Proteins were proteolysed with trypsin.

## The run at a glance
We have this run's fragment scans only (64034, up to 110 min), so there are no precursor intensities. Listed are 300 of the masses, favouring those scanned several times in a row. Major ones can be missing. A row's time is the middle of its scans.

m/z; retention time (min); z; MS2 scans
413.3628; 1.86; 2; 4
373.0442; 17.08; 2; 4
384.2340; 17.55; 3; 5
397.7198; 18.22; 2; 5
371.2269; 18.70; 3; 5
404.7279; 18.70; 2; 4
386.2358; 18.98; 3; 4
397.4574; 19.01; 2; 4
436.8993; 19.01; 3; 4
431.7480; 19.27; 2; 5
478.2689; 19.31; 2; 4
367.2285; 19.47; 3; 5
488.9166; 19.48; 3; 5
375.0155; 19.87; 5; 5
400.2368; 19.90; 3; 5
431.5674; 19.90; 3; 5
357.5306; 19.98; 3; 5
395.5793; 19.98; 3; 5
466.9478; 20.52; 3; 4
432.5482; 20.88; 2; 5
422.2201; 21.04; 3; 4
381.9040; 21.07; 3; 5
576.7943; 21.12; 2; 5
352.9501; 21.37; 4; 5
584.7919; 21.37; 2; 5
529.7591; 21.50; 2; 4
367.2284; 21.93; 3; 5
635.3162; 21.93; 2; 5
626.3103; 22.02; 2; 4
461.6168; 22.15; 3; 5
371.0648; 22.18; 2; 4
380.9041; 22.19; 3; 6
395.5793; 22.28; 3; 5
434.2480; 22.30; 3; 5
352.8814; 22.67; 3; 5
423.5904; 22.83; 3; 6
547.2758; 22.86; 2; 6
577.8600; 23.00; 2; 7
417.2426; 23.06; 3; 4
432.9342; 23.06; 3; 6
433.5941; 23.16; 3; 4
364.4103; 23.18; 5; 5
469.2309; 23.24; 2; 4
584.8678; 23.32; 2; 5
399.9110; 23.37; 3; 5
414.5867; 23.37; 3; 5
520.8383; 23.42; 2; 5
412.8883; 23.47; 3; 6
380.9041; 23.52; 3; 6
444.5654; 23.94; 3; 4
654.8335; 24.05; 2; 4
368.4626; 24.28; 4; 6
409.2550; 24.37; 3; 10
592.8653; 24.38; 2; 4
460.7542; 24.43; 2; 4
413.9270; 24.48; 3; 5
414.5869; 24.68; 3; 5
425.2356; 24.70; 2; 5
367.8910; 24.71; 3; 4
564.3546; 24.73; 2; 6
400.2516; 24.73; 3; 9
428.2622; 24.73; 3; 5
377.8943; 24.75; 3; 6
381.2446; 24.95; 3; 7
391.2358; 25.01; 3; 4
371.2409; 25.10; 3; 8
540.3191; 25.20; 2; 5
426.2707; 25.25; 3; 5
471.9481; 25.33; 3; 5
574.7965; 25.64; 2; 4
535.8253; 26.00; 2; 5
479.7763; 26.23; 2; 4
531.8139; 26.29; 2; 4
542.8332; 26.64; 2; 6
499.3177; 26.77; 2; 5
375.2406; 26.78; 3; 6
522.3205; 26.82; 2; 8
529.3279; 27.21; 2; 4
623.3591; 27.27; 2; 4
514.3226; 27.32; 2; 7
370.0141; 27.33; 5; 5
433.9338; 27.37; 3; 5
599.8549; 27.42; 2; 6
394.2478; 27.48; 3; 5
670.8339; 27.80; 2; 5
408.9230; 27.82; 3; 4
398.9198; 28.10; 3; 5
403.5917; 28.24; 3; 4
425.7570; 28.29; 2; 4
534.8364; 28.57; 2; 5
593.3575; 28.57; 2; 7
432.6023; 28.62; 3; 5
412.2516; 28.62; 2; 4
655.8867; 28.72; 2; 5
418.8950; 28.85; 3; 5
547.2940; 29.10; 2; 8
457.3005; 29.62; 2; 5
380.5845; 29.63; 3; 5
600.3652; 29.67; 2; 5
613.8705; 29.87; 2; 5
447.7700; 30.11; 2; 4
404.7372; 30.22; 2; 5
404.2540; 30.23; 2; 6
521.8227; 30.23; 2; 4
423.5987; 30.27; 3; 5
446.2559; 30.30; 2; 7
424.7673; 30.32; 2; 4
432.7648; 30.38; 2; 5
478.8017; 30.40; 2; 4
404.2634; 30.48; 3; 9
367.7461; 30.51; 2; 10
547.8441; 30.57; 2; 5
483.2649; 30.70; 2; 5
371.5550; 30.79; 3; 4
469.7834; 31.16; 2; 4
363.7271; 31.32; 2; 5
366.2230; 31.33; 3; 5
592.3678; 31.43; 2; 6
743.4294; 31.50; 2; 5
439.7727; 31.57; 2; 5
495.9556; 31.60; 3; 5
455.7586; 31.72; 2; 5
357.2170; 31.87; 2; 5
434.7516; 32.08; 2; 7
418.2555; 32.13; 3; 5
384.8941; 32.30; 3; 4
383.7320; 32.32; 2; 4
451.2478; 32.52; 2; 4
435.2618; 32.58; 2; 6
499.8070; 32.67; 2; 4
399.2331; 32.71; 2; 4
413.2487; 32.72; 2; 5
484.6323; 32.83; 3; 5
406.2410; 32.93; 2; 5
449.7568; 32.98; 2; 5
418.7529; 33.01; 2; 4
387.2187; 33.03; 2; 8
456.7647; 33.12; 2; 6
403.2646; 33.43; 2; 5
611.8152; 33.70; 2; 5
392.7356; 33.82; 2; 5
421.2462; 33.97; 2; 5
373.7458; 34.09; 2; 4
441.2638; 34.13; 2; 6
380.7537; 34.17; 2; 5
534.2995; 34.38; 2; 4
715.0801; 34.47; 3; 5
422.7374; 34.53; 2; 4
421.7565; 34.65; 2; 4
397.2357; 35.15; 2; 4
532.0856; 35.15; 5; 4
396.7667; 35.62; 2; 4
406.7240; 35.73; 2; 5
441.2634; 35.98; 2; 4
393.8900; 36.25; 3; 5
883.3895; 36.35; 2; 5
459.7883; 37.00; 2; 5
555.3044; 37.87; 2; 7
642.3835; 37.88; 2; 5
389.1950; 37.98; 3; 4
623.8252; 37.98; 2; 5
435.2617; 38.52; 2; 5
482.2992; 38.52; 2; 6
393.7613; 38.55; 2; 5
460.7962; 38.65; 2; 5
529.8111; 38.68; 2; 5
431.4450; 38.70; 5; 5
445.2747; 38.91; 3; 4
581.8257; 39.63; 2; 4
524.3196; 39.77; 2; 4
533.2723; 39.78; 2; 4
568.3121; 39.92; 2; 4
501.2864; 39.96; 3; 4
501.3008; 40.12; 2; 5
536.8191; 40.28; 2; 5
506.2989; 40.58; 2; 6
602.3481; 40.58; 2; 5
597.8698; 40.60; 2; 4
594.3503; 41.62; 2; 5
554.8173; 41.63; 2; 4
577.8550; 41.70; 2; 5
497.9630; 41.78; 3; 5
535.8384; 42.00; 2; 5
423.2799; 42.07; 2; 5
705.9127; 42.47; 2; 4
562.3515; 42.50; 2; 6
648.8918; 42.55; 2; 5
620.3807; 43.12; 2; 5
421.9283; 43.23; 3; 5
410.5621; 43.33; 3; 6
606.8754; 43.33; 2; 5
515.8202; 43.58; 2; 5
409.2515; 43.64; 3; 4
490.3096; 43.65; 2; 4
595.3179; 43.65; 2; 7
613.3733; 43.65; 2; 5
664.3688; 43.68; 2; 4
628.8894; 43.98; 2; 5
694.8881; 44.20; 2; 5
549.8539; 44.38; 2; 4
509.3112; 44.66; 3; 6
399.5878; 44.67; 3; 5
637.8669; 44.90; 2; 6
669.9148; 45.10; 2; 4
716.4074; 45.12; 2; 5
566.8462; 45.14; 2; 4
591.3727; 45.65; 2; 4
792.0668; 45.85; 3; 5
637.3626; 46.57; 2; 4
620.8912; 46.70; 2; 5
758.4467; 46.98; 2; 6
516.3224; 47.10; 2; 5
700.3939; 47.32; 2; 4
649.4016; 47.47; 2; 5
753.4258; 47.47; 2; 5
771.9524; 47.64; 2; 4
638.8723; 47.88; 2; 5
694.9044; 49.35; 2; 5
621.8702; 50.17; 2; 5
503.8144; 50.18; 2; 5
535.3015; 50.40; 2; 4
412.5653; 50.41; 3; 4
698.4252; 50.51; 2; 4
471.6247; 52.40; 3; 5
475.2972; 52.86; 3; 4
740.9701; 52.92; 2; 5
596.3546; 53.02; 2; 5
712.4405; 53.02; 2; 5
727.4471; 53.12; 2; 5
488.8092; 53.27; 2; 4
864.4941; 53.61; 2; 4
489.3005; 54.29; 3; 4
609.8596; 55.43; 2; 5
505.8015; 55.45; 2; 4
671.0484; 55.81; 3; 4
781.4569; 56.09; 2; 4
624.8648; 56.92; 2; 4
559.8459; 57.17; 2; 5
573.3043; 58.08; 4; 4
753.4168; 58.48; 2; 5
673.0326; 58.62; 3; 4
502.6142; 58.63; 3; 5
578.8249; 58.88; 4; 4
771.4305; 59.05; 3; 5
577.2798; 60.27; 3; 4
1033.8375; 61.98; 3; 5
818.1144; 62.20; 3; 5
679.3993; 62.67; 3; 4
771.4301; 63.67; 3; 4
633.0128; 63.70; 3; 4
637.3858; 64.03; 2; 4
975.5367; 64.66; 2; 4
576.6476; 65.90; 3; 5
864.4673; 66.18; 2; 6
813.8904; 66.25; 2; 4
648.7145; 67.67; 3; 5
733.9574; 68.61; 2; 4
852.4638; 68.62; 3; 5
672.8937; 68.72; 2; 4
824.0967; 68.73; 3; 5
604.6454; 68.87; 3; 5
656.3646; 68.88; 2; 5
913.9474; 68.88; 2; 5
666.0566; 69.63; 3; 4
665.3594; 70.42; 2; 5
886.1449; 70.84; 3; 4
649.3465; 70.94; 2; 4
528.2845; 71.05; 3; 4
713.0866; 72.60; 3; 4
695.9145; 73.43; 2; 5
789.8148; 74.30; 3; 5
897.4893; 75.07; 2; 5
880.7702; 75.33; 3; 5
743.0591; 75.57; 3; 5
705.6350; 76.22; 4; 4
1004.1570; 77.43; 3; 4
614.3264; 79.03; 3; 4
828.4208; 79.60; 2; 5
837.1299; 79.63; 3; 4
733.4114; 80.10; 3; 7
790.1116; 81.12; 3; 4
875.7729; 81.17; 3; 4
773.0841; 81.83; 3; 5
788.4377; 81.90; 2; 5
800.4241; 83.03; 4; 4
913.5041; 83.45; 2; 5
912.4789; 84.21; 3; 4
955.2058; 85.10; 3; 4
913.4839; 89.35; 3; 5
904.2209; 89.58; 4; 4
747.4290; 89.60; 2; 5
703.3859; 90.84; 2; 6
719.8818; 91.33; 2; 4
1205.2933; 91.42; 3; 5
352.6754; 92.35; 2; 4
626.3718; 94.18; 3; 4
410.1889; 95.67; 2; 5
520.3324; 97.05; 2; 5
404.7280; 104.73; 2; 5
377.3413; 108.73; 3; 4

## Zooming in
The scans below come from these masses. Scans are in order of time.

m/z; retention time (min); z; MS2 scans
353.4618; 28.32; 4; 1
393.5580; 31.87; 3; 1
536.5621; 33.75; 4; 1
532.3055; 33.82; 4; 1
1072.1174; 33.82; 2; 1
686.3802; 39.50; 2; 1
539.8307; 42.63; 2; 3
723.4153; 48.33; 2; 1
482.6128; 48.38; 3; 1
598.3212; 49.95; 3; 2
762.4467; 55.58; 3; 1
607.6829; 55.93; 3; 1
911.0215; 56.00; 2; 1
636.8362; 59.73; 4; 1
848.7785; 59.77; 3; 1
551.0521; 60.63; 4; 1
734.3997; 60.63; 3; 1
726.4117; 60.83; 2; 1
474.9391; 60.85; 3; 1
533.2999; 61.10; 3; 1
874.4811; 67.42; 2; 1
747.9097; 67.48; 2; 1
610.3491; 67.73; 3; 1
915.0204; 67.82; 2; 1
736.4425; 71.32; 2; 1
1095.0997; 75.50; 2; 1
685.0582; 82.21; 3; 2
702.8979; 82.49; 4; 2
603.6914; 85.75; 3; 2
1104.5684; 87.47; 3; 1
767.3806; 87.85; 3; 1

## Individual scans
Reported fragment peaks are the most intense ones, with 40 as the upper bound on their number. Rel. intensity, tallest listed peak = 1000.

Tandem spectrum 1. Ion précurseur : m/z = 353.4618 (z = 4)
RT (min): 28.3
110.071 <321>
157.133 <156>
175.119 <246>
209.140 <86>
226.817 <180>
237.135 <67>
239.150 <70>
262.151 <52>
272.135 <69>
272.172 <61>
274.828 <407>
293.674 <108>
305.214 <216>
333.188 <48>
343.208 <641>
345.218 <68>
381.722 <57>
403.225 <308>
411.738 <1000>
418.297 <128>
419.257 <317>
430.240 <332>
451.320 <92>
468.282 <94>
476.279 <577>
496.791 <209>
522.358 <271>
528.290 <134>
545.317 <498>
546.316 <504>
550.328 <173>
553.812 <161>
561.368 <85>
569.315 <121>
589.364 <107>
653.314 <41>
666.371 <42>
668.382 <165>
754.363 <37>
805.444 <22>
Proposed sequence: [+304.2071]-NGLHVRPASR
Estimated confidence: 99%
Assignments:
110.071  imm H
175.119  y1
209.140  HV-CO internal
237.135  HV internal
262.151  y2
274.828  y7+++
293.674  y5++
305.214  intact tag
333.188  y3
343.208  y6++
403.225  y7-NH3++
411.738  y7++
419.257  b1
430.240  y4
468.282  y8++
476.279  b2
496.791  y9++
561.368  a3
569.315  y5-NH3
589.364  b3
668.382  y6-NH3
805.444  y7-NH3

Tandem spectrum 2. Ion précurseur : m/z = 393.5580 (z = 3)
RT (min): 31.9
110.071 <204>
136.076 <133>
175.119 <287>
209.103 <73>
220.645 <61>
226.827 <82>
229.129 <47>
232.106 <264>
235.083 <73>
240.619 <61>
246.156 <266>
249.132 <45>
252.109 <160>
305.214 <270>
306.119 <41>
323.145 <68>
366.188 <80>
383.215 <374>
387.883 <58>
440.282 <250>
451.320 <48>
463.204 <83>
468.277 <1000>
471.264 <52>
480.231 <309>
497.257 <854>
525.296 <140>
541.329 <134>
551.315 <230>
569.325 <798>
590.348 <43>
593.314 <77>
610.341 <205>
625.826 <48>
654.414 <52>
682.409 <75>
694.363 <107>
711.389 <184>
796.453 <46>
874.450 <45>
Proposed sequence: [+304.2071]-YTINHAR
Estimated confidence: 99%
Assignments:
110.071  imm H
136.076  imm Y
175.119  y1
209.103  HA internal
229.129  y2-NH3
240.619  y4-NH3++
246.156  y2
249.132  y4++
252.109  NH internal
305.214  intact tag
323.145  NHA internal
366.188  y3-NH3
383.215  y3
387.883  parent-NH3+++
440.282  a1
468.277  b1
480.231  y4-NH3
497.257  y4
541.329  a2
551.315  b2-H2O
569.325  b2
593.314  y5-NH3
610.341  y5
654.414  a3
682.409  b3
694.363  y6-NH3
711.389  y6
796.453  b4

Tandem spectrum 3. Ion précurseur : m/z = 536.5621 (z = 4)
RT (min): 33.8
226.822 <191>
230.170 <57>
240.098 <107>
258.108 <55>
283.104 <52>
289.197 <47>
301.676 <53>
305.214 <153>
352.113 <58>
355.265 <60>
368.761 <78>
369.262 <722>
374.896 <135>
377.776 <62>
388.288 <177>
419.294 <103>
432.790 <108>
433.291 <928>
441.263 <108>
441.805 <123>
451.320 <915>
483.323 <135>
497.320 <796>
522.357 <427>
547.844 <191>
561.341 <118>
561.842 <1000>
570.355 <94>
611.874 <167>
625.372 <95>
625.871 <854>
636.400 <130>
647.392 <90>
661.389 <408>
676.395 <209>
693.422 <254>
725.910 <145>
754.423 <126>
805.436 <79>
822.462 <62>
Proposed sequence: [+304.2071]-K[+304.2071]QQEQAEGNAK[+304.2071]
Estimated confidence: 99%
Assignments:
240.098  QE-H2O internal
258.108  QE internal
305.214  intact tag
369.262  b1++
433.291  b2++
451.320  y1
497.320  b3++
522.357  y2
561.842  b4++
625.871  b5++
636.400  y3
661.389  b6++
676.395  y4-NH3
693.422  y4
725.910  b7++
754.423  b8++
805.436  y5-NH3
822.462  y5

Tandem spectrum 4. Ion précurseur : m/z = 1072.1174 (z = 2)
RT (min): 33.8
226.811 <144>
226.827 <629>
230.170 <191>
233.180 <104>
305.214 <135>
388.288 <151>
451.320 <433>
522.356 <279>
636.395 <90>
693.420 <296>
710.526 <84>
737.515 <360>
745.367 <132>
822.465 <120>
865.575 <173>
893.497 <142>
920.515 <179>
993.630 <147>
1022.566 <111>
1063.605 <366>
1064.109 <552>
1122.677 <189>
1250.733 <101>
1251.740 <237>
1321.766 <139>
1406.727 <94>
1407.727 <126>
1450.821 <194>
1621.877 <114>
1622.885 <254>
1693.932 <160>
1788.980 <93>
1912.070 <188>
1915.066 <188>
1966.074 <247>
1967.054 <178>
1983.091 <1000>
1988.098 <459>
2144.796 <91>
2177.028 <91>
Same neutral mass as scan 3, at another charge and at about the same time. Shared peaks include that scan's y1, y2, y3, y4 and y5.
Proposed sequence: [+304.2071]-K[+304.2071]QQEQAEGNAK[+304.2071]
Estimated confidence: 99%
Assignments:
305.214  intact tag
451.320  y1
522.356  y2
636.395  y3
693.420  y4
737.515  b1
822.465  y5
865.575  b2
893.497  y6
993.630  b3
1063.605  parent-NH3++
1064.109  parent-NH3++ isotope
1122.677  b4
1250.733  b5
1321.766  b6
1406.727  y10
1407.727  y10 isotope
1450.821  b7
1621.877  b9

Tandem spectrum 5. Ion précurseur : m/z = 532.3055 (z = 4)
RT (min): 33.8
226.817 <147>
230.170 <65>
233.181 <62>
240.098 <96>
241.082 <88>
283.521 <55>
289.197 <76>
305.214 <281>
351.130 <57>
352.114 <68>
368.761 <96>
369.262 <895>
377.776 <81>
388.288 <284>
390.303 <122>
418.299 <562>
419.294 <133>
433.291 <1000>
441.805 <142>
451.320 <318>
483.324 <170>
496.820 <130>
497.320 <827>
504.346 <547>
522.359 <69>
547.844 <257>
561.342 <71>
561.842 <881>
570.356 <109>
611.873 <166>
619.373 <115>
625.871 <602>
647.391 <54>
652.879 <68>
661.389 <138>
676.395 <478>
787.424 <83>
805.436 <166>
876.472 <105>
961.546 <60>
Compared with scan 3, this peptide measures about 17.03 Da lighter. Recurring here: that scan's b1++, b2++, b3++, b4++, b5++, b6++, y1 and y2. Shifted by that mass: scan 3's y3 to 619.373, y4 to 676.395, y5 to 805.436.
Proposed sequence: [+304.2071]-K[+304.2071]QQEQAEGN[-17.0265]AK[+304.2071]
Estimated confidence: 75%
Assignments:
305.214  intact tag
369.262  b1++
433.291  b2++
451.320  y1
497.320  b3++
504.346  y2-H2O
522.359  y2
561.842  b4++
619.373  y3
625.871  b5++
652.879  b6-NH3++
661.389  b6++
676.395  y4
787.424  y5-H2O
805.436  y5
876.472  y6

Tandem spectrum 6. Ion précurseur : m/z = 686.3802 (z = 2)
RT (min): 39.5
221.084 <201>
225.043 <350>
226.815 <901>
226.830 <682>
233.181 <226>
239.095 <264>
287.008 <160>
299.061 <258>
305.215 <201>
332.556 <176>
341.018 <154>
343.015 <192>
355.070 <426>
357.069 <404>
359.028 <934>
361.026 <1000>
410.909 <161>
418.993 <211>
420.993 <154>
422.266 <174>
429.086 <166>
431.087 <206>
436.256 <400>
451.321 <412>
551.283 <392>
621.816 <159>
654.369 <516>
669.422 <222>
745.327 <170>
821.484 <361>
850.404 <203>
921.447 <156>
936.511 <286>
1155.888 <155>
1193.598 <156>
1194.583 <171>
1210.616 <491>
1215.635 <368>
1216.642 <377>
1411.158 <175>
Proposed sequence: [+304.2071]-MN[+0.9840]ANNAK[+304.2071]
Estimated confidence: 98%
Assignments:
305.215  intact tag
436.256  b1
451.321  y1
551.283  b2
821.484  y5
850.404  b5
921.447  b6
936.511  y6

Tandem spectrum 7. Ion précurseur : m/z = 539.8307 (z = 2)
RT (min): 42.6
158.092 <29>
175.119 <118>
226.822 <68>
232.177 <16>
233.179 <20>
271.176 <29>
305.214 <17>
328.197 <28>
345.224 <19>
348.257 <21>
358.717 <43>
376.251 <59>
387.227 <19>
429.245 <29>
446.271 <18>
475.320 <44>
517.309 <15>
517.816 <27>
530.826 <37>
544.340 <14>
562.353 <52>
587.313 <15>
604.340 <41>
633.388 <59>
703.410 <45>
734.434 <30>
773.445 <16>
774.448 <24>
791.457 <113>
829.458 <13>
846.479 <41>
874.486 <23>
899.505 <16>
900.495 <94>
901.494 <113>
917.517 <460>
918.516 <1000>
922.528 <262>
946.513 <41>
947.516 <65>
Proposed sequence: [+304.2071]-AVSATGLR
Estimated confidence: 99%
Assignments:
158.092  y1-NH3
175.119  y1
271.176  y2-NH3
305.214  intact tag
328.197  y3-NH3
345.224  y3
348.257  a1
376.251  b1
429.245  y4-NH3
446.271  y4
475.320  b2
517.309  y5
530.826  parent-H2O++
544.340  b3-H2O
562.353  b3
587.313  y6-NH3
604.340  y6
633.388  b4
703.410  y7
734.434  b5
773.445  b6-H2O
791.457  b6

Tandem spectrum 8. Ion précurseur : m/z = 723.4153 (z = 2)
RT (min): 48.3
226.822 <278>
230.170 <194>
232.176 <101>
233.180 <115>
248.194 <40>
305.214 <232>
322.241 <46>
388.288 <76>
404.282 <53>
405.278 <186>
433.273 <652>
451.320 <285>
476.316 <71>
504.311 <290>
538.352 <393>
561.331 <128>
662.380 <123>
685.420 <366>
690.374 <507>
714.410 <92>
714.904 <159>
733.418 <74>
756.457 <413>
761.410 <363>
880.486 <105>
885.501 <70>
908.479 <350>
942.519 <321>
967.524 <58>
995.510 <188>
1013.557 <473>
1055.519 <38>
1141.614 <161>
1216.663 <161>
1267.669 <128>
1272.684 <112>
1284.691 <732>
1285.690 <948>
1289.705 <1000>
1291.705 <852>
Proposed sequence: [+304.2071]-QAGEAFSK[+304.2071]
Estimated confidence: 99%
Assignments:
305.214  intact tag
405.278  a1
433.273  b1
451.320  y1
476.316  a2
504.311  b2
538.352  y2
561.331  b3
662.380  a4
685.420  y3
690.374  b4
714.410  parent-H2O++
714.904  parent-NH3++
733.418  a5
756.457  y4
761.410  b5
880.486  a6
885.501  y5
908.479  b6
942.519  y6
995.510  b7
1013.557  y7

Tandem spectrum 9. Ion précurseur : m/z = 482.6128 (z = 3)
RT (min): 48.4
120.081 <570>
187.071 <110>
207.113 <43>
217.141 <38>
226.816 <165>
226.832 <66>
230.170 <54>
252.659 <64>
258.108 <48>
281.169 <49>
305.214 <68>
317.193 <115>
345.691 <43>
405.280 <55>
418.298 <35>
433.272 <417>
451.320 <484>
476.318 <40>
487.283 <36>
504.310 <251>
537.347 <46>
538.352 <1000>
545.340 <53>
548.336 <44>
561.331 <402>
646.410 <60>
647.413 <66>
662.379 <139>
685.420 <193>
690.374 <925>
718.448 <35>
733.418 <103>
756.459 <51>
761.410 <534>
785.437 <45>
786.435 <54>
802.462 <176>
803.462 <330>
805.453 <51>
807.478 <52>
Same neutral mass as scan 8, at another charge and at about the same time. Recurring here: that scan's b2, b3, b4, b5, y1, y2, y3 and y4.
Proposed sequence: [+304.2071]-QAGEAFSK[+304.2071]
Estimated confidence: 99%
Assignments:
120.081  imm F
187.071  GE internal
258.108  AGE internal
305.214  intact tag
405.280  a1
433.272  b1
451.320  y1
476.318  a2
487.283  b2-NH3
504.310  b2
538.352  y2
561.331  b3
662.379  a4
685.420  y3
690.374  b4
733.418  a5
756.459  y4
761.410  b5

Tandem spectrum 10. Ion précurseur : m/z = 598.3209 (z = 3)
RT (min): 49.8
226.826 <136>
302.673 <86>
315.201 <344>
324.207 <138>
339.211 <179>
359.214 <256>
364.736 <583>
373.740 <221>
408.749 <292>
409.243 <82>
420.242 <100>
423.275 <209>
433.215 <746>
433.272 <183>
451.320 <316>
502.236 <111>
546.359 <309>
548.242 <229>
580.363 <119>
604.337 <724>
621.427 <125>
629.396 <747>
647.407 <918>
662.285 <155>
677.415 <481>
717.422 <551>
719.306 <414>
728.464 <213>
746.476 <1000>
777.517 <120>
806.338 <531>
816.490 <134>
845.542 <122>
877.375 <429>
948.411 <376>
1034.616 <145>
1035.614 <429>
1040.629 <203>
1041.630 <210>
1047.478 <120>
Proposed sequence: [+304.2071]-AGITVVAASGNN[+0.9840]GSNR
Estimated confidence: 98%
Assignments:
433.215  y4
433.272  b2
546.359  b3
548.242  y5
629.396  b4-H2O
647.407  b4
662.285  y6
719.306  y7
728.464  b5-H2O
746.476  b5
806.338  y8
845.542  b6
877.375  y9
948.411  y10
1047.478  y11

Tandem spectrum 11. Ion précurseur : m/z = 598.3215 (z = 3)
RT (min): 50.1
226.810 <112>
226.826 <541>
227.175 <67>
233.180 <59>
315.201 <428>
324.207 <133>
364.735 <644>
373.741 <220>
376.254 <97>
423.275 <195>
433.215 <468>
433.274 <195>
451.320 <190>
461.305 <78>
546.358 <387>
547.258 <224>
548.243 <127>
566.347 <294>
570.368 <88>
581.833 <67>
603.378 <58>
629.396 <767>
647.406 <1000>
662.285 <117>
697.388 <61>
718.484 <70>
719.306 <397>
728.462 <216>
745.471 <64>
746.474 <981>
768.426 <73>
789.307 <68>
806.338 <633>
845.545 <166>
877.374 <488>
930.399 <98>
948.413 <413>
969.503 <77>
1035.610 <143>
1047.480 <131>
Same precursor as scan 10 and at about the same time. Recurring here: that scan's y4, y5, y6, y7, y8, y9, y10 and y11.
Proposed sequence: [+304.2071]-AGITVVAASGNN[+0.9840]GSNR
Estimated confidence: 85%
Assignments:
376.254  b1
433.215  y4
433.274  b2
546.358  b3
548.243  y5
629.396  b4-H2O
647.406  b4
662.285  y6
719.306  y7
728.462  b5-H2O
746.474  b5
789.307  y8-NH3
806.338  y8
845.545  b6
877.374  y9
930.399  y10-H2O
948.413  y10
1047.480  y11

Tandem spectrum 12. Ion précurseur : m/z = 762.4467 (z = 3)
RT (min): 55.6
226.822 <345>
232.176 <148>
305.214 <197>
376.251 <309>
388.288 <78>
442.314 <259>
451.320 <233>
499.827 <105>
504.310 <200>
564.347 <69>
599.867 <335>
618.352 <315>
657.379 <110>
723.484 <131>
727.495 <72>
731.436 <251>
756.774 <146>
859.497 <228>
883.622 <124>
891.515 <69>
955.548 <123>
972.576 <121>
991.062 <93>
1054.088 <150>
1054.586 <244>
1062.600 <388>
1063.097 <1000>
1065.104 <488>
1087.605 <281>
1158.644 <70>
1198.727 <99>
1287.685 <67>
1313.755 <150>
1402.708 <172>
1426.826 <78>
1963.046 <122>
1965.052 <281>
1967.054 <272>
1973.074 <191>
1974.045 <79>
Proposed sequence: [+304.2071]-AQNLQLDAEDK[+304.2071]K[+304.2071]
Estimated confidence: 99%
Assignments:
305.214  intact tag
376.251  b1
442.314  y2++
451.320  y1
499.827  y3++
504.310  b2
564.347  y4++
599.867  y5++
618.352  b3
657.379  y6++
731.436  b4
756.774  parent-NH3+++
859.497  b5
883.622  y2
891.515  y10++
955.548  y11++
972.576  b6
1087.605  b7
1158.644  b8
1198.727  y5
1287.685  b9
1313.755  y6
1402.708  b10
1426.826  y7

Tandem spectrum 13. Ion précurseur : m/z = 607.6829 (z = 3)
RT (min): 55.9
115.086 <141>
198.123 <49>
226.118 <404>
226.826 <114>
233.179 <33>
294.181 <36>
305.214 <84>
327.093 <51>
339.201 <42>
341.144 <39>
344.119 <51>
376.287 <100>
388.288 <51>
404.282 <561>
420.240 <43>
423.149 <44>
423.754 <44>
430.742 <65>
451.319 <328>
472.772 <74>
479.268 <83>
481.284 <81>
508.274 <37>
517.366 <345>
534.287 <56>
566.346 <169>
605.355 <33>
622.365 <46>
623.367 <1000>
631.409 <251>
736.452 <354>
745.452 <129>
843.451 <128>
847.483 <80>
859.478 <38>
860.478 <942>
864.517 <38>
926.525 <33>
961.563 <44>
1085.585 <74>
Proposed sequence: [+304.2071]-VINNDPQIGDK[+304.2071]
Estimated confidence: 99%
Assignments:
198.123  PQ-CO internal
226.118  PQ internal
305.214  intact tag
339.201  PQI internal
341.144  DPQ internal
344.119  NND internal
376.287  a1
404.282  b1
423.754  y5-H2O++
451.319  y1
472.772  y6-NH3++
481.284  y6++
517.366  b2
566.346  y2
605.355  y3-H2O
623.367  y3
631.409  b3
736.452  y4
745.452  b4
843.451  b5-NH3
847.483  y5-NH3
860.478  b5
864.517  y5
961.563  y6
1085.585  b7

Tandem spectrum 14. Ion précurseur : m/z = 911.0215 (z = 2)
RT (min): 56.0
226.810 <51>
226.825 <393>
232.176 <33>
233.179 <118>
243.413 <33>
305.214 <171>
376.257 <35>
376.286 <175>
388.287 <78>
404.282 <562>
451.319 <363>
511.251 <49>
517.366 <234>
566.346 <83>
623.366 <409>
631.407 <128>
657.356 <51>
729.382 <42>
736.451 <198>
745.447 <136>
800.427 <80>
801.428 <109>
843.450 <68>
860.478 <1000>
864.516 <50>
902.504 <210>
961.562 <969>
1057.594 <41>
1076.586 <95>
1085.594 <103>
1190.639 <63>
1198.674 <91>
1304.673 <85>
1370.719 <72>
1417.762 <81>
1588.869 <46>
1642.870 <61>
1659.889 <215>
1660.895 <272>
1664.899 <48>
The same neutral mass as scan 13, at another charge and at about the same time. Recurring here: scan 13's b5, b7, y1, y2, y3, y4, y5 and y6.
Proposed sequence: [+304.2071]-VINNDPQIGDK[+304.2071]
Estimated confidence: 99%
Assignments:
305.214  intact tag
376.286  a1
404.282  b1
451.319  y1
511.251  PQIGD internal
517.366  b2
566.346  y2
623.366  y3
631.407  b3
736.451  y4
745.447  b4
843.450  b5-NH3
860.478  b5
864.516  y5
902.504  parent-NH3++
961.562  y6
1057.594  a7
1076.586  y7
1085.594  b7
1190.639  y8
1198.674  b8
1304.673  y9
1370.719  b10
1417.762  y10

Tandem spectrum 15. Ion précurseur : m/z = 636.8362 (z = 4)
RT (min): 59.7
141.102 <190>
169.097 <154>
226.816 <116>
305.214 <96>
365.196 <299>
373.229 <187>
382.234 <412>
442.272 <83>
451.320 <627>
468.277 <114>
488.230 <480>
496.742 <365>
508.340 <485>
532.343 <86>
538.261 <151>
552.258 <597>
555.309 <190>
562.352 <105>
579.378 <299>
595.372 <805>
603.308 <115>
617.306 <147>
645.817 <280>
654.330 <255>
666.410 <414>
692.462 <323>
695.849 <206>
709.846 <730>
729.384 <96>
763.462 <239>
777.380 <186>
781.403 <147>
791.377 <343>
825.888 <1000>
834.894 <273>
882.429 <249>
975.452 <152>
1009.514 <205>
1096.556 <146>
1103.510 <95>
Proposed sequence: [+304.2071]-YSPELDSHGQYSLPASGK[+304.2071]
Estimated confidence: 99%
Assignments:
141.102  PA-CO internal
169.097  PA internal
305.214  intact tag
373.229  y5-H2O++
382.234  y5++
451.320  y1
468.277  b1
508.340  y2
555.309  b2
595.372  y3
617.306  b8++
645.817  b9++
666.410  y4
709.846  b10++
763.462  y5
781.403  b4
791.377  b11++
825.888  b12-H2O++
834.894  b12++
882.429  b13-H2O++
1009.514  b6
1096.556  b7
Probable co-eluting peptide: [+304.2071]-HTADMDQILQK[+304.2071], 3+, precursor 636.69. Ions: y2 579.378, y3 692.462, b4 729.384, b6 975.452, b7 1103.510

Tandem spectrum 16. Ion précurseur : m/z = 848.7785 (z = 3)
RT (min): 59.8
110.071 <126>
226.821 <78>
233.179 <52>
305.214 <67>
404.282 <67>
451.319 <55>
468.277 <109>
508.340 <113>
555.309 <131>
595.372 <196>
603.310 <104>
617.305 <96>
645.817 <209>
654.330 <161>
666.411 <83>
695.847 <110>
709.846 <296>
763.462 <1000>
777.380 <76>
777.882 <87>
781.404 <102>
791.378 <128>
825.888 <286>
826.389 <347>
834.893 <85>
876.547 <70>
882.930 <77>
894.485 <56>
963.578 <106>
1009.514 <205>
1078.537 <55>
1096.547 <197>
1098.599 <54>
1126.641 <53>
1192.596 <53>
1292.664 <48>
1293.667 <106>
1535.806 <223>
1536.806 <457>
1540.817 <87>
Same neutral mass as scan 15, at another charge and at about the same time. The peaks in common include that scan's b10++, b11++, b12++, y1, y2, y3, y4 and y5.
Proposed sequence: [+304.2071]-YSPELDSHGQYSLPASGK[+304.2071]
Estimated confidence: 99%
Assignments:
110.071  imm H
305.214  intact tag
451.319  y1
468.277  b1
508.340  y2
555.309  b2
595.372  y3
617.305  b8++
645.817  b9++
666.411  y4
709.846  b10++
763.462  y5
781.404  b4
791.378  b11++
825.888  b12-H2O++
826.389  b12-H2O++ isotope
834.893  b12++
876.547  y6
882.930  b13-NH3++
894.485  b5
963.578  y7
1009.514  b6
1078.537  b7-H2O
1096.547  b7
1126.641  y8
1535.806  y12

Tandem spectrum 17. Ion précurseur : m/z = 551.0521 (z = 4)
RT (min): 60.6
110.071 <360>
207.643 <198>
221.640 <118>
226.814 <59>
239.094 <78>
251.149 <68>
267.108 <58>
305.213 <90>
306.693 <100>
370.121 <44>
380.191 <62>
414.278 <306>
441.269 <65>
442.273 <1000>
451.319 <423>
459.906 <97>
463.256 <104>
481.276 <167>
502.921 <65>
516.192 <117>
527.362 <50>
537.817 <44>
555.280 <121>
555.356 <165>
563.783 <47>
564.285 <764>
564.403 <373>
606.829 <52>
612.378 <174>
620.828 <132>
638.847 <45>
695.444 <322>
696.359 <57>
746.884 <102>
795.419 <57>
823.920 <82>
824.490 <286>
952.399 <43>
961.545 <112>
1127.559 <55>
Proposed sequence: [+304.2071]-HIGPTDSDIHEMLK[+304.2071]
Estimated confidence: 99%
Assignments:
110.071  imm H
221.640  b1++
251.149  IH internal
267.108  HE internal
305.213  intact tag
306.693  b3++
380.191  IHE internal
414.278  a1
442.273  b1
451.319  y1
459.906  b10+++
463.256  b6++
481.276  y5++
502.921  b11+++
516.192  PTDSD internal
527.362  a2
537.817  y6++
555.280  b8-H2O++
555.356  b2
564.285  b8++
564.403  y2
612.378  b3
620.828  b9++
638.847  y8++
695.444  y3
696.359  y9++
746.884  y10++
823.920  y12++
824.490  y4
961.545  y5
1127.559  b8

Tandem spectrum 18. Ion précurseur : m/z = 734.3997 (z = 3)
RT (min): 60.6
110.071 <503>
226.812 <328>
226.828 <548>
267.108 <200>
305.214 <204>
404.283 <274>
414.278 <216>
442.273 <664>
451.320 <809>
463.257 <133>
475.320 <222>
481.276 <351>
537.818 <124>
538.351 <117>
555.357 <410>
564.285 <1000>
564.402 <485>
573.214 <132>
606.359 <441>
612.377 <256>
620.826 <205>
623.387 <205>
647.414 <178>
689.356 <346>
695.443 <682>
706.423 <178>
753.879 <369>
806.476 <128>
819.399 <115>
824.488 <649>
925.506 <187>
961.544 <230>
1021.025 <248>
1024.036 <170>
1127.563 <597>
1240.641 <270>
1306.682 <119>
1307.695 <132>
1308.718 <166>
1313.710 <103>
The same neutral mass as scan 17, at another charge and at about the same time. The peaks in common include that scan's b9++, y1, y2, y3, y4, y5, y5++ and y6++.
Proposed sequence: [+304.2071]-HIGPTDSDIHEMLK[+304.2071]
Estimated confidence: 99%
Assignments:
110.071  imm H
267.108  HE internal
305.214  intact tag
414.278  a1
442.273  b1
451.320  y1
463.257  b6++
481.276  y5++
537.818  y6++
555.357  b2
564.285  b8++
564.402  y2
612.377  b3
620.826  b9++
689.356  b10++
695.443  y3
753.879  b11++
806.476  y4-H2O
819.399  b12++
824.488  y4
925.506  b6
961.544  y5
1127.563  b8
1240.641  b9

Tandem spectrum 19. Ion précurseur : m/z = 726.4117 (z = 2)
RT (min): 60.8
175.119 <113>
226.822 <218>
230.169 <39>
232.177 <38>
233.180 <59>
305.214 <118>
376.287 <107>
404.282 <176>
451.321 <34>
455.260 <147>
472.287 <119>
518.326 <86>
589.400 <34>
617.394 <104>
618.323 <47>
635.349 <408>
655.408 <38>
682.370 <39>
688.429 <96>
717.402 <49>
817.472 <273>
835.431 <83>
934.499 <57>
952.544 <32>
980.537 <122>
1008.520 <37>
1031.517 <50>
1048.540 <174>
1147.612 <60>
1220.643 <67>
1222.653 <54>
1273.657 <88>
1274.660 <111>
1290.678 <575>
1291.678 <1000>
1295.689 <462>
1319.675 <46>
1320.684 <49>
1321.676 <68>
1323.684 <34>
Proposed sequence: [+304.2071]-VNVAEYPSLR
Estimated confidence: 99%
Assignments:
175.119  y1
305.214  intact tag
376.287  a1
404.282  b1
455.260  y4-NH3
472.287  y4
518.326  b2
589.400  a3
617.394  b3
618.323  y5-NH3
635.349  y5
688.429  b4
717.402  parent-H2O++
817.472  b5
835.431  y7
934.499  y8
952.544  a6
980.537  b6
1031.517  y9-NH3
1048.540  y9

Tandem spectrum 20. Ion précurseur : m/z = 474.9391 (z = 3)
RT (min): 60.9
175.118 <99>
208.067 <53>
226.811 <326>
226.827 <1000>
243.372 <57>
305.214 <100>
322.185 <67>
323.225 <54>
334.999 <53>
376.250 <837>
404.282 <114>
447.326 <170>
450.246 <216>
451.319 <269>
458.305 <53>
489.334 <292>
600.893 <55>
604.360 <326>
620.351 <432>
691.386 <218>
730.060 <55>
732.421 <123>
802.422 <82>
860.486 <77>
Proposed sequence: [+304.2071]-AIDQAGIQFR
Estimated confidence: 99%
Assignments:
175.118  y1
305.214  intact tag
322.185  y2
376.250  b1
450.246  y3
489.334  b2
604.360  b3
620.351  y5
691.386  y6
732.421  b4
802.422  y7-NH3

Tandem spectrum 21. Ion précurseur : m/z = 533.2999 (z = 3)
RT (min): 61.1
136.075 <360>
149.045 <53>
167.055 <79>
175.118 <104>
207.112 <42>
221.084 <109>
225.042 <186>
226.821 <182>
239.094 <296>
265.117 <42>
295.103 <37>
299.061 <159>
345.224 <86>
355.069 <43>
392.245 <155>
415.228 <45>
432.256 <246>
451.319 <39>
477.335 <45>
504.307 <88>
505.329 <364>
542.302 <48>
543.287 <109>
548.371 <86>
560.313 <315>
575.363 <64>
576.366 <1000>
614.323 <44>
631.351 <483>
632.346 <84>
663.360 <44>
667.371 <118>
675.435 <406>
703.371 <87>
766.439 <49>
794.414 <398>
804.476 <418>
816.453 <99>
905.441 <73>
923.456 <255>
Proposed sequence: [+304.2071]-SLAVEYAQSGIR
Estimated confidence: 99%
Assignments:
136.075  imm Y
175.118  y1
345.224  y3
392.245  b1
415.228  y4-NH3
432.256  y4
477.335  a2
505.329  b2
542.302  y5-H2O
543.287  y5-NH3
548.371  a3
560.313  y5
576.366  b3
614.323  y6-NH3
631.351  y6
675.435  b4
794.414  y7
804.476  b5
905.441  y8-H2O
923.456  y8

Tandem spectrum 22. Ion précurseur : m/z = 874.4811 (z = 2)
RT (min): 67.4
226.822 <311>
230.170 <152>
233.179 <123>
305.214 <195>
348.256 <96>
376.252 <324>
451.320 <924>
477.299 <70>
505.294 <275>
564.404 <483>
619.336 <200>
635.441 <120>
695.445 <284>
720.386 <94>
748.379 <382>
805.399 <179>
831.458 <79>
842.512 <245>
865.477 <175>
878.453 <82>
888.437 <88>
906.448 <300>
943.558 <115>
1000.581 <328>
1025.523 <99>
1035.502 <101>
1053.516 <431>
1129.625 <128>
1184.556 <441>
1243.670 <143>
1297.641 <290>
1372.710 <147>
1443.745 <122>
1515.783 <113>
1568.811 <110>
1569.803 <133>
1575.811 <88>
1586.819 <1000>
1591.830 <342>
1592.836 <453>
Proposed sequence: [+304.2071]-AENEGTFMLK[+304.2071]
Estimated confidence: 99%
Assignments:
305.214  intact tag
348.256  a1
376.252  b1
451.320  y1
477.299  a2
505.294  b2
564.404  y2
619.336  b3
695.445  y3
720.386  a4
748.379  b4
805.399  b5
842.512  y4
865.477  parent-H2O++
878.453  a6
888.437  b6-H2O
906.448  b6
943.558  y5
1000.581  y6
1025.523  a7
1035.502  b7-H2O
1053.516  b7
1129.625  y7
1184.556  b8
1243.670  y8
1297.641  b9
1372.710  y9

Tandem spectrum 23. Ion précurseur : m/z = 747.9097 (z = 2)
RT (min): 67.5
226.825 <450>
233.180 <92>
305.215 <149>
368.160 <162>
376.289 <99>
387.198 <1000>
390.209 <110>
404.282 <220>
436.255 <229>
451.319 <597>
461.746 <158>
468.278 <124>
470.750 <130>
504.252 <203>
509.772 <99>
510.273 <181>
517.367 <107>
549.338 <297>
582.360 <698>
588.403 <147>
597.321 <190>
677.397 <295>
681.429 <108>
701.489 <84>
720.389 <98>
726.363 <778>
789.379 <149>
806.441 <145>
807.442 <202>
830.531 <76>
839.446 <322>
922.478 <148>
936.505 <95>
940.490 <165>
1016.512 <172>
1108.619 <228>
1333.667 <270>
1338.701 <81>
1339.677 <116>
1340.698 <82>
Proposed sequence: [+304.2071]-VIAIEYDPN[+0.9840]R
Estimated confidence: 95%
Assignments:
305.215  intact tag
376.289  a1
387.198  y3
404.282  b1
517.367  b2
588.403  b3
701.489  b4
830.531  b5
1108.619  b7

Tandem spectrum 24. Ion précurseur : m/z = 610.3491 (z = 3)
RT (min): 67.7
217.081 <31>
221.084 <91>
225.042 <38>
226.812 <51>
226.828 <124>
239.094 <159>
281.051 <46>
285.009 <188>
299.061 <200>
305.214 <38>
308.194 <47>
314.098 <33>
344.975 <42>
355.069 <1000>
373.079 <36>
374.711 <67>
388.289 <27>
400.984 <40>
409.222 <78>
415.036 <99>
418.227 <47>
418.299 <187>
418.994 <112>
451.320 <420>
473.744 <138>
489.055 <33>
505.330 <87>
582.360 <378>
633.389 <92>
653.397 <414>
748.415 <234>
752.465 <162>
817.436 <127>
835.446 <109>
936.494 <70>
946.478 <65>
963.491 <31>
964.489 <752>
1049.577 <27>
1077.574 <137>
Proposed sequence: [+304.2071]-LSQDSEIVAMK[+304.2071]
Estimated confidence: 99%
Assignments:
217.081  SE internal
305.214  intact tag
418.299  b1
451.320  y1
505.330  b2
582.360  y2
633.389  b3
653.397  y3
748.415  b4
752.465  y4
817.436  b5-H2O
835.446  b5
936.494  a6
946.478  b6-H2O
964.489  b6
1049.577  a7
1077.574  b7

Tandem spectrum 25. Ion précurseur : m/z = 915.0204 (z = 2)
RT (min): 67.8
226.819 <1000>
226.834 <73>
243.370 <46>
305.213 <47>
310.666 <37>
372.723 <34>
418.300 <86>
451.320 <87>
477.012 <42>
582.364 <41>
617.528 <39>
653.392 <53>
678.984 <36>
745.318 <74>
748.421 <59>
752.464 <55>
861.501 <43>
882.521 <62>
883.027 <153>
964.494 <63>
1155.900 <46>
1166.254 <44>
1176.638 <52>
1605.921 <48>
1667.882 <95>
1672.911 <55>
Same neutral mass as scan 24, in a different charge state and at about the same time. Recurring here: scan 24's b1, b4, b6, y1, y2, y3 and y4.
Proposed sequence: [+304.2071]-LSQDSEIVAMK[+304.2071]
Estimated confidence: 99%
Assignments:
305.213  intact tag
418.300  b1
451.320  y1
582.364  y2
653.392  y3
748.421  b4
752.464  y4
964.494  b6
1176.638  b8

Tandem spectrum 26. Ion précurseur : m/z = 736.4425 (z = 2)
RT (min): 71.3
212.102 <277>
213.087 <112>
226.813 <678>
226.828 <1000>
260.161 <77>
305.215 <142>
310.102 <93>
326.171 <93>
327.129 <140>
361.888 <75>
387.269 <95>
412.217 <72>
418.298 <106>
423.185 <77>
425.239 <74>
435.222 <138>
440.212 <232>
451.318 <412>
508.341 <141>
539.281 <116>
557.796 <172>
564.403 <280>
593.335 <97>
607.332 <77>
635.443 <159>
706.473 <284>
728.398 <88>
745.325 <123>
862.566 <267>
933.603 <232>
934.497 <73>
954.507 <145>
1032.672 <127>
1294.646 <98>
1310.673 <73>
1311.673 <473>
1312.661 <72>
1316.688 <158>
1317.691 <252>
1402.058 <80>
Proposed sequence: NPDIVAGVAALK[+304.2071]
Estimated confidence: 99%
Assignments:
212.102  b2
305.215  intact tag
310.102  b3-NH3
326.171  PDI internal
327.129  b3
412.217  a4
423.185  b4-NH3
425.239  PDIV internal
440.212  b4
451.318  y1
539.281  b5
564.403  y2
635.443  y3
706.473  y4
862.566  y6
933.603  y7
1032.672  y8

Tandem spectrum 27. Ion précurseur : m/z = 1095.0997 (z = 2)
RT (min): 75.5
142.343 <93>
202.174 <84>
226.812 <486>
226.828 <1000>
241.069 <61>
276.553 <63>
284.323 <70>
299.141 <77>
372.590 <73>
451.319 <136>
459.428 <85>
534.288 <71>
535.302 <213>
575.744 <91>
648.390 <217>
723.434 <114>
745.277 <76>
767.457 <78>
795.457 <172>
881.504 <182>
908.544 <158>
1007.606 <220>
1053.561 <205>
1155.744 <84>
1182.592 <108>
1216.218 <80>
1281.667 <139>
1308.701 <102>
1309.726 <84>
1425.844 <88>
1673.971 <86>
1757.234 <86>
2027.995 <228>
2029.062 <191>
Proposed sequence: [+304.2071]-TELFLVEGDSAGGSAK[+304.2071]
Estimated confidence: 99%
Assignments:
451.319  y1
535.302  b2
648.390  b3
723.434  y5
795.457  b4
881.504  y7
908.544  b5
1007.606  b6
1053.561  y9
1182.592  y10
1281.667  y11
1308.701  b9

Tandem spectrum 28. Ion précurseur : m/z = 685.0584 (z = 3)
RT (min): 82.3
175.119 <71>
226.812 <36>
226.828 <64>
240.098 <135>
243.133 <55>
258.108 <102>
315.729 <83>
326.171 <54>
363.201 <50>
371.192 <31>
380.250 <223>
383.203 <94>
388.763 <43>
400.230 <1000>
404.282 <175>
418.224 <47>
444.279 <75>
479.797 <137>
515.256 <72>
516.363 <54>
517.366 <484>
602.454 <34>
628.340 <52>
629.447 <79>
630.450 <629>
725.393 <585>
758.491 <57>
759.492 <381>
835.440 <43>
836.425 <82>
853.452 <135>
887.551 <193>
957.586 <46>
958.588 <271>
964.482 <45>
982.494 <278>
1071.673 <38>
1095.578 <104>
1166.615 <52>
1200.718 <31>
Proposed sequence: [+304.2071]-VLIEQAIEQPLDPQR
Estimated confidence: 99%
Assignments:
175.119  y1
240.098  EQ-H2O internal
243.133  IE internal
258.108  EQ internal
326.171  PLD internal
363.201  y6++
371.192  IEQ internal
383.203  y3-NH3
400.230  y3
404.282  b1
418.224  y7-H2O++
515.256  y4
517.366  b2
602.454  a3
628.340  y5
630.450  b3
725.393  y6
759.492  b4
835.440  y7-H2O
836.425  y7-NH3
853.452  y7
887.551  b5
958.588  b6
964.482  y8-H2O
982.494  y8
1071.673  b7
1095.578  y9
1166.615  y10
1200.718  b8

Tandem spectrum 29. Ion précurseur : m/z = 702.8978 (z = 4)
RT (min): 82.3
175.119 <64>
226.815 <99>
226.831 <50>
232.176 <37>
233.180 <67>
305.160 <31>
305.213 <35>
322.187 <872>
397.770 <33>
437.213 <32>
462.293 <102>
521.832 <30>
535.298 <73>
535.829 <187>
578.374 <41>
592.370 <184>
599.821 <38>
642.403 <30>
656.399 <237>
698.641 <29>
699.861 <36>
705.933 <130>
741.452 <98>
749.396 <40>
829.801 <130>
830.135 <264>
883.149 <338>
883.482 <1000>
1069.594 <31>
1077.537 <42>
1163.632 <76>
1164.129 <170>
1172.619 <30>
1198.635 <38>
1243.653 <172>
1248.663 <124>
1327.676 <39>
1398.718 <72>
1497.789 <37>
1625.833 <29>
Proposed sequence: [+304.2071]-GK[+304.2071]EFIQVAEEAEK[+304.2071]DFR
Estimated confidence: 99%
Assignments:
175.119  y1
305.160  y2-NH3
305.213  intact tag
322.187  y2
397.770  b2++
437.213  y3
462.293  b3++
535.298  y6++
535.829  b4++
592.370  b5++
599.821  y7++
656.399  b6++
698.641  parent-NH3++++
699.861  y9++
705.933  b7++
741.452  b8++
749.396  y10++
829.801  b14+++
830.135  b14+++ isotope
1069.594  y6
1198.635  y7
1327.676  y8
1398.718  y9
1497.789  y10
1625.833  y11

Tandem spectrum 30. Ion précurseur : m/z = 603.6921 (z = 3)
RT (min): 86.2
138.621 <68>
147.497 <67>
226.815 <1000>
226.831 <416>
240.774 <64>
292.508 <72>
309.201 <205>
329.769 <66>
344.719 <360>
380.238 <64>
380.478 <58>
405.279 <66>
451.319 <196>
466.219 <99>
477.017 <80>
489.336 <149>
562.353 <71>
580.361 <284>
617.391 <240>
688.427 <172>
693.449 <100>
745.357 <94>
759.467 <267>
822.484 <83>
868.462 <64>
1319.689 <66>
Proposed sequence: [+304.2071]-AIQAALDELQ[+0.9840]K[+304.2071]
Estimated confidence: 99%
Assignments:
451.319  y1
489.336  b2
562.353  y2-H2O
580.361  y2
617.391  b3
688.427  b4
693.449  y3
759.467  b5
822.484  y4

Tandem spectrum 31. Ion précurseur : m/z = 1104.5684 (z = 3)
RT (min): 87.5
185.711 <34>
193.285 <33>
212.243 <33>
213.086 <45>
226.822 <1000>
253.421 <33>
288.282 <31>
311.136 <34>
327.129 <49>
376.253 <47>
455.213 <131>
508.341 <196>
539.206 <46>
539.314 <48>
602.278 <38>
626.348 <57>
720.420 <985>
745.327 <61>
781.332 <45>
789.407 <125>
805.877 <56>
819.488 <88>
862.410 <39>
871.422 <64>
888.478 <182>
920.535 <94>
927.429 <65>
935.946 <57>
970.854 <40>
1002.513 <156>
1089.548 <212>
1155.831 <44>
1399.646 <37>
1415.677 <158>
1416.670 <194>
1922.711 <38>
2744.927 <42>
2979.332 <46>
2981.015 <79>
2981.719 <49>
Proposed sequence: [+304.2071]-AYSYVNSPDNPDLEFYLVTVPDGK[+304.2071]
Estimated confidence: 99%
Assignments:
213.086  PD internal
327.129  PDN internal
376.253  b1
455.213  PDLE internal
508.341  y2
539.206  PDNPD internal
539.314  b2
602.278  PDLEF internal
626.348  b3
720.420  y4
789.407  b4
819.488  y5
888.478  b5
920.535  y6
1002.513  b6
1089.548  b7
1415.677  b10
1416.670  b10 isotope

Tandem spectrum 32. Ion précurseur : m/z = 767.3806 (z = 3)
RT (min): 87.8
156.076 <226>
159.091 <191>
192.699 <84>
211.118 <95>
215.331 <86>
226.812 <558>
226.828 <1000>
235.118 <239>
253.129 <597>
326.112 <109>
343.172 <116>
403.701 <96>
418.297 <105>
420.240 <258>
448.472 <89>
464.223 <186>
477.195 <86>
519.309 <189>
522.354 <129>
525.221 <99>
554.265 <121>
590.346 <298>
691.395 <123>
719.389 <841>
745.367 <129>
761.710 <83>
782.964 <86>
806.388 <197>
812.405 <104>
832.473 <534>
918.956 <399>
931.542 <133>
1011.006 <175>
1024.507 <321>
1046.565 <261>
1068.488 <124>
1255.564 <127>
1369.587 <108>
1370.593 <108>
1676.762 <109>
Proposed sequence: [+304.2071]-DVAELVDWFDARDPNPH
Estimated confidence: 99%
Assignments:
156.076  y1
159.091  imm W
235.118  y2-H2O
253.129  y2
343.172  DAR internal
403.701  y7++
420.240  b1
464.223  y4
519.309  b2
590.346  b3
691.395  a4
719.389  b4
761.710  parent-NH3+++
806.388  y7
832.473  b5
918.956  b13++
931.542  b6
1024.507  b15++
1046.565  b7
1068.488  y9
1369.587  y11
1370.593  y11 isotope

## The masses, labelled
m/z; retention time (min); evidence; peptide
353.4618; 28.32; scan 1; [+304.2071]-NGLHVRPASR
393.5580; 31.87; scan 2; [+304.2071]-YTINHAR
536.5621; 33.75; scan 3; [+304.2071]-K[+304.2071]QQEQAEGNAK[+304.2071]
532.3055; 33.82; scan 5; [+304.2071]-K[+304.2071]QQEQAEGN[-17.0265]AK[+304.2071] (uncertain)
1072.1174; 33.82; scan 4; [+304.2071]-K[+304.2071]QQEQAEGNAK[+304.2071]
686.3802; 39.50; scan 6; [+304.2071]-MN[+0.9840]ANNAK[+304.2071]
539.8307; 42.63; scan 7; [+304.2071]-AVSATGLR
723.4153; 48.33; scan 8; [+304.2071]-QAGEAFSK[+304.2071]
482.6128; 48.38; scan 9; [+304.2071]-QAGEAFSK[+304.2071]
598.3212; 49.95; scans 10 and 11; [+304.2071]-AGITVVAASGNN[+0.9840]GSNR
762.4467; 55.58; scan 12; [+304.2071]-AQNLQLDAEDK[+304.2071]K[+304.2071]
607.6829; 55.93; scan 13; [+304.2071]-VINNDPQIGDK[+304.2071]
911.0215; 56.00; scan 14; [+304.2071]-VINNDPQIGDK[+304.2071]
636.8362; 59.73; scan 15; [+304.2071]-YSPELDSHGQYSLPASGK[+304.2071]
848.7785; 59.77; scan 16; [+304.2071]-YSPELDSHGQYSLPASGK[+304.2071]
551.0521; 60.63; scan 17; [+304.2071]-HIGPTDSDIHEMLK[+304.2071]
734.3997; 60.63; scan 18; [+304.2071]-HIGPTDSDIHEMLK[+304.2071]
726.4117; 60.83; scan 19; [+304.2071]-VNVAEYPSLR
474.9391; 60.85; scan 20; [+304.2071]-AIDQAGIQFR
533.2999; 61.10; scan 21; [+304.2071]-SLAVEYAQSGIR
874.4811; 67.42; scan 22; [+304.2071]-AENEGTFMLK[+304.2071]
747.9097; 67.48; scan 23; [+304.2071]-VIAIEYDPN[+0.9840]R
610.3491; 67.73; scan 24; [+304.2071]-LSQDSEIVAMK[+304.2071]
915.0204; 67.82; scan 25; [+304.2071]-LSQDSEIVAMK[+304.2071]
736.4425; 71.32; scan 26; NPDIVAGVAALK[+304.2071]
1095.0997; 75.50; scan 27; [+304.2071]-TELFLVEGDSAGGSAK[+304.2071]
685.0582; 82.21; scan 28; [+304.2071]-VLIEQAIEQPLDPQR
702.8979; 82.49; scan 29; [+304.2071]-GK[+304.2071]EFIQVAEEAEK[+304.2071]DFR
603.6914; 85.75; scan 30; [+304.2071]-AIQAALDELQ[+0.9840]K[+304.2071]
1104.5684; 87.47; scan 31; [+304.2071]-AYSYVNSPDNPDLEFYLVTVPDGK[+304.2071]
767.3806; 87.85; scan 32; [+304.2071]-DVAELVDWFDARDPNPH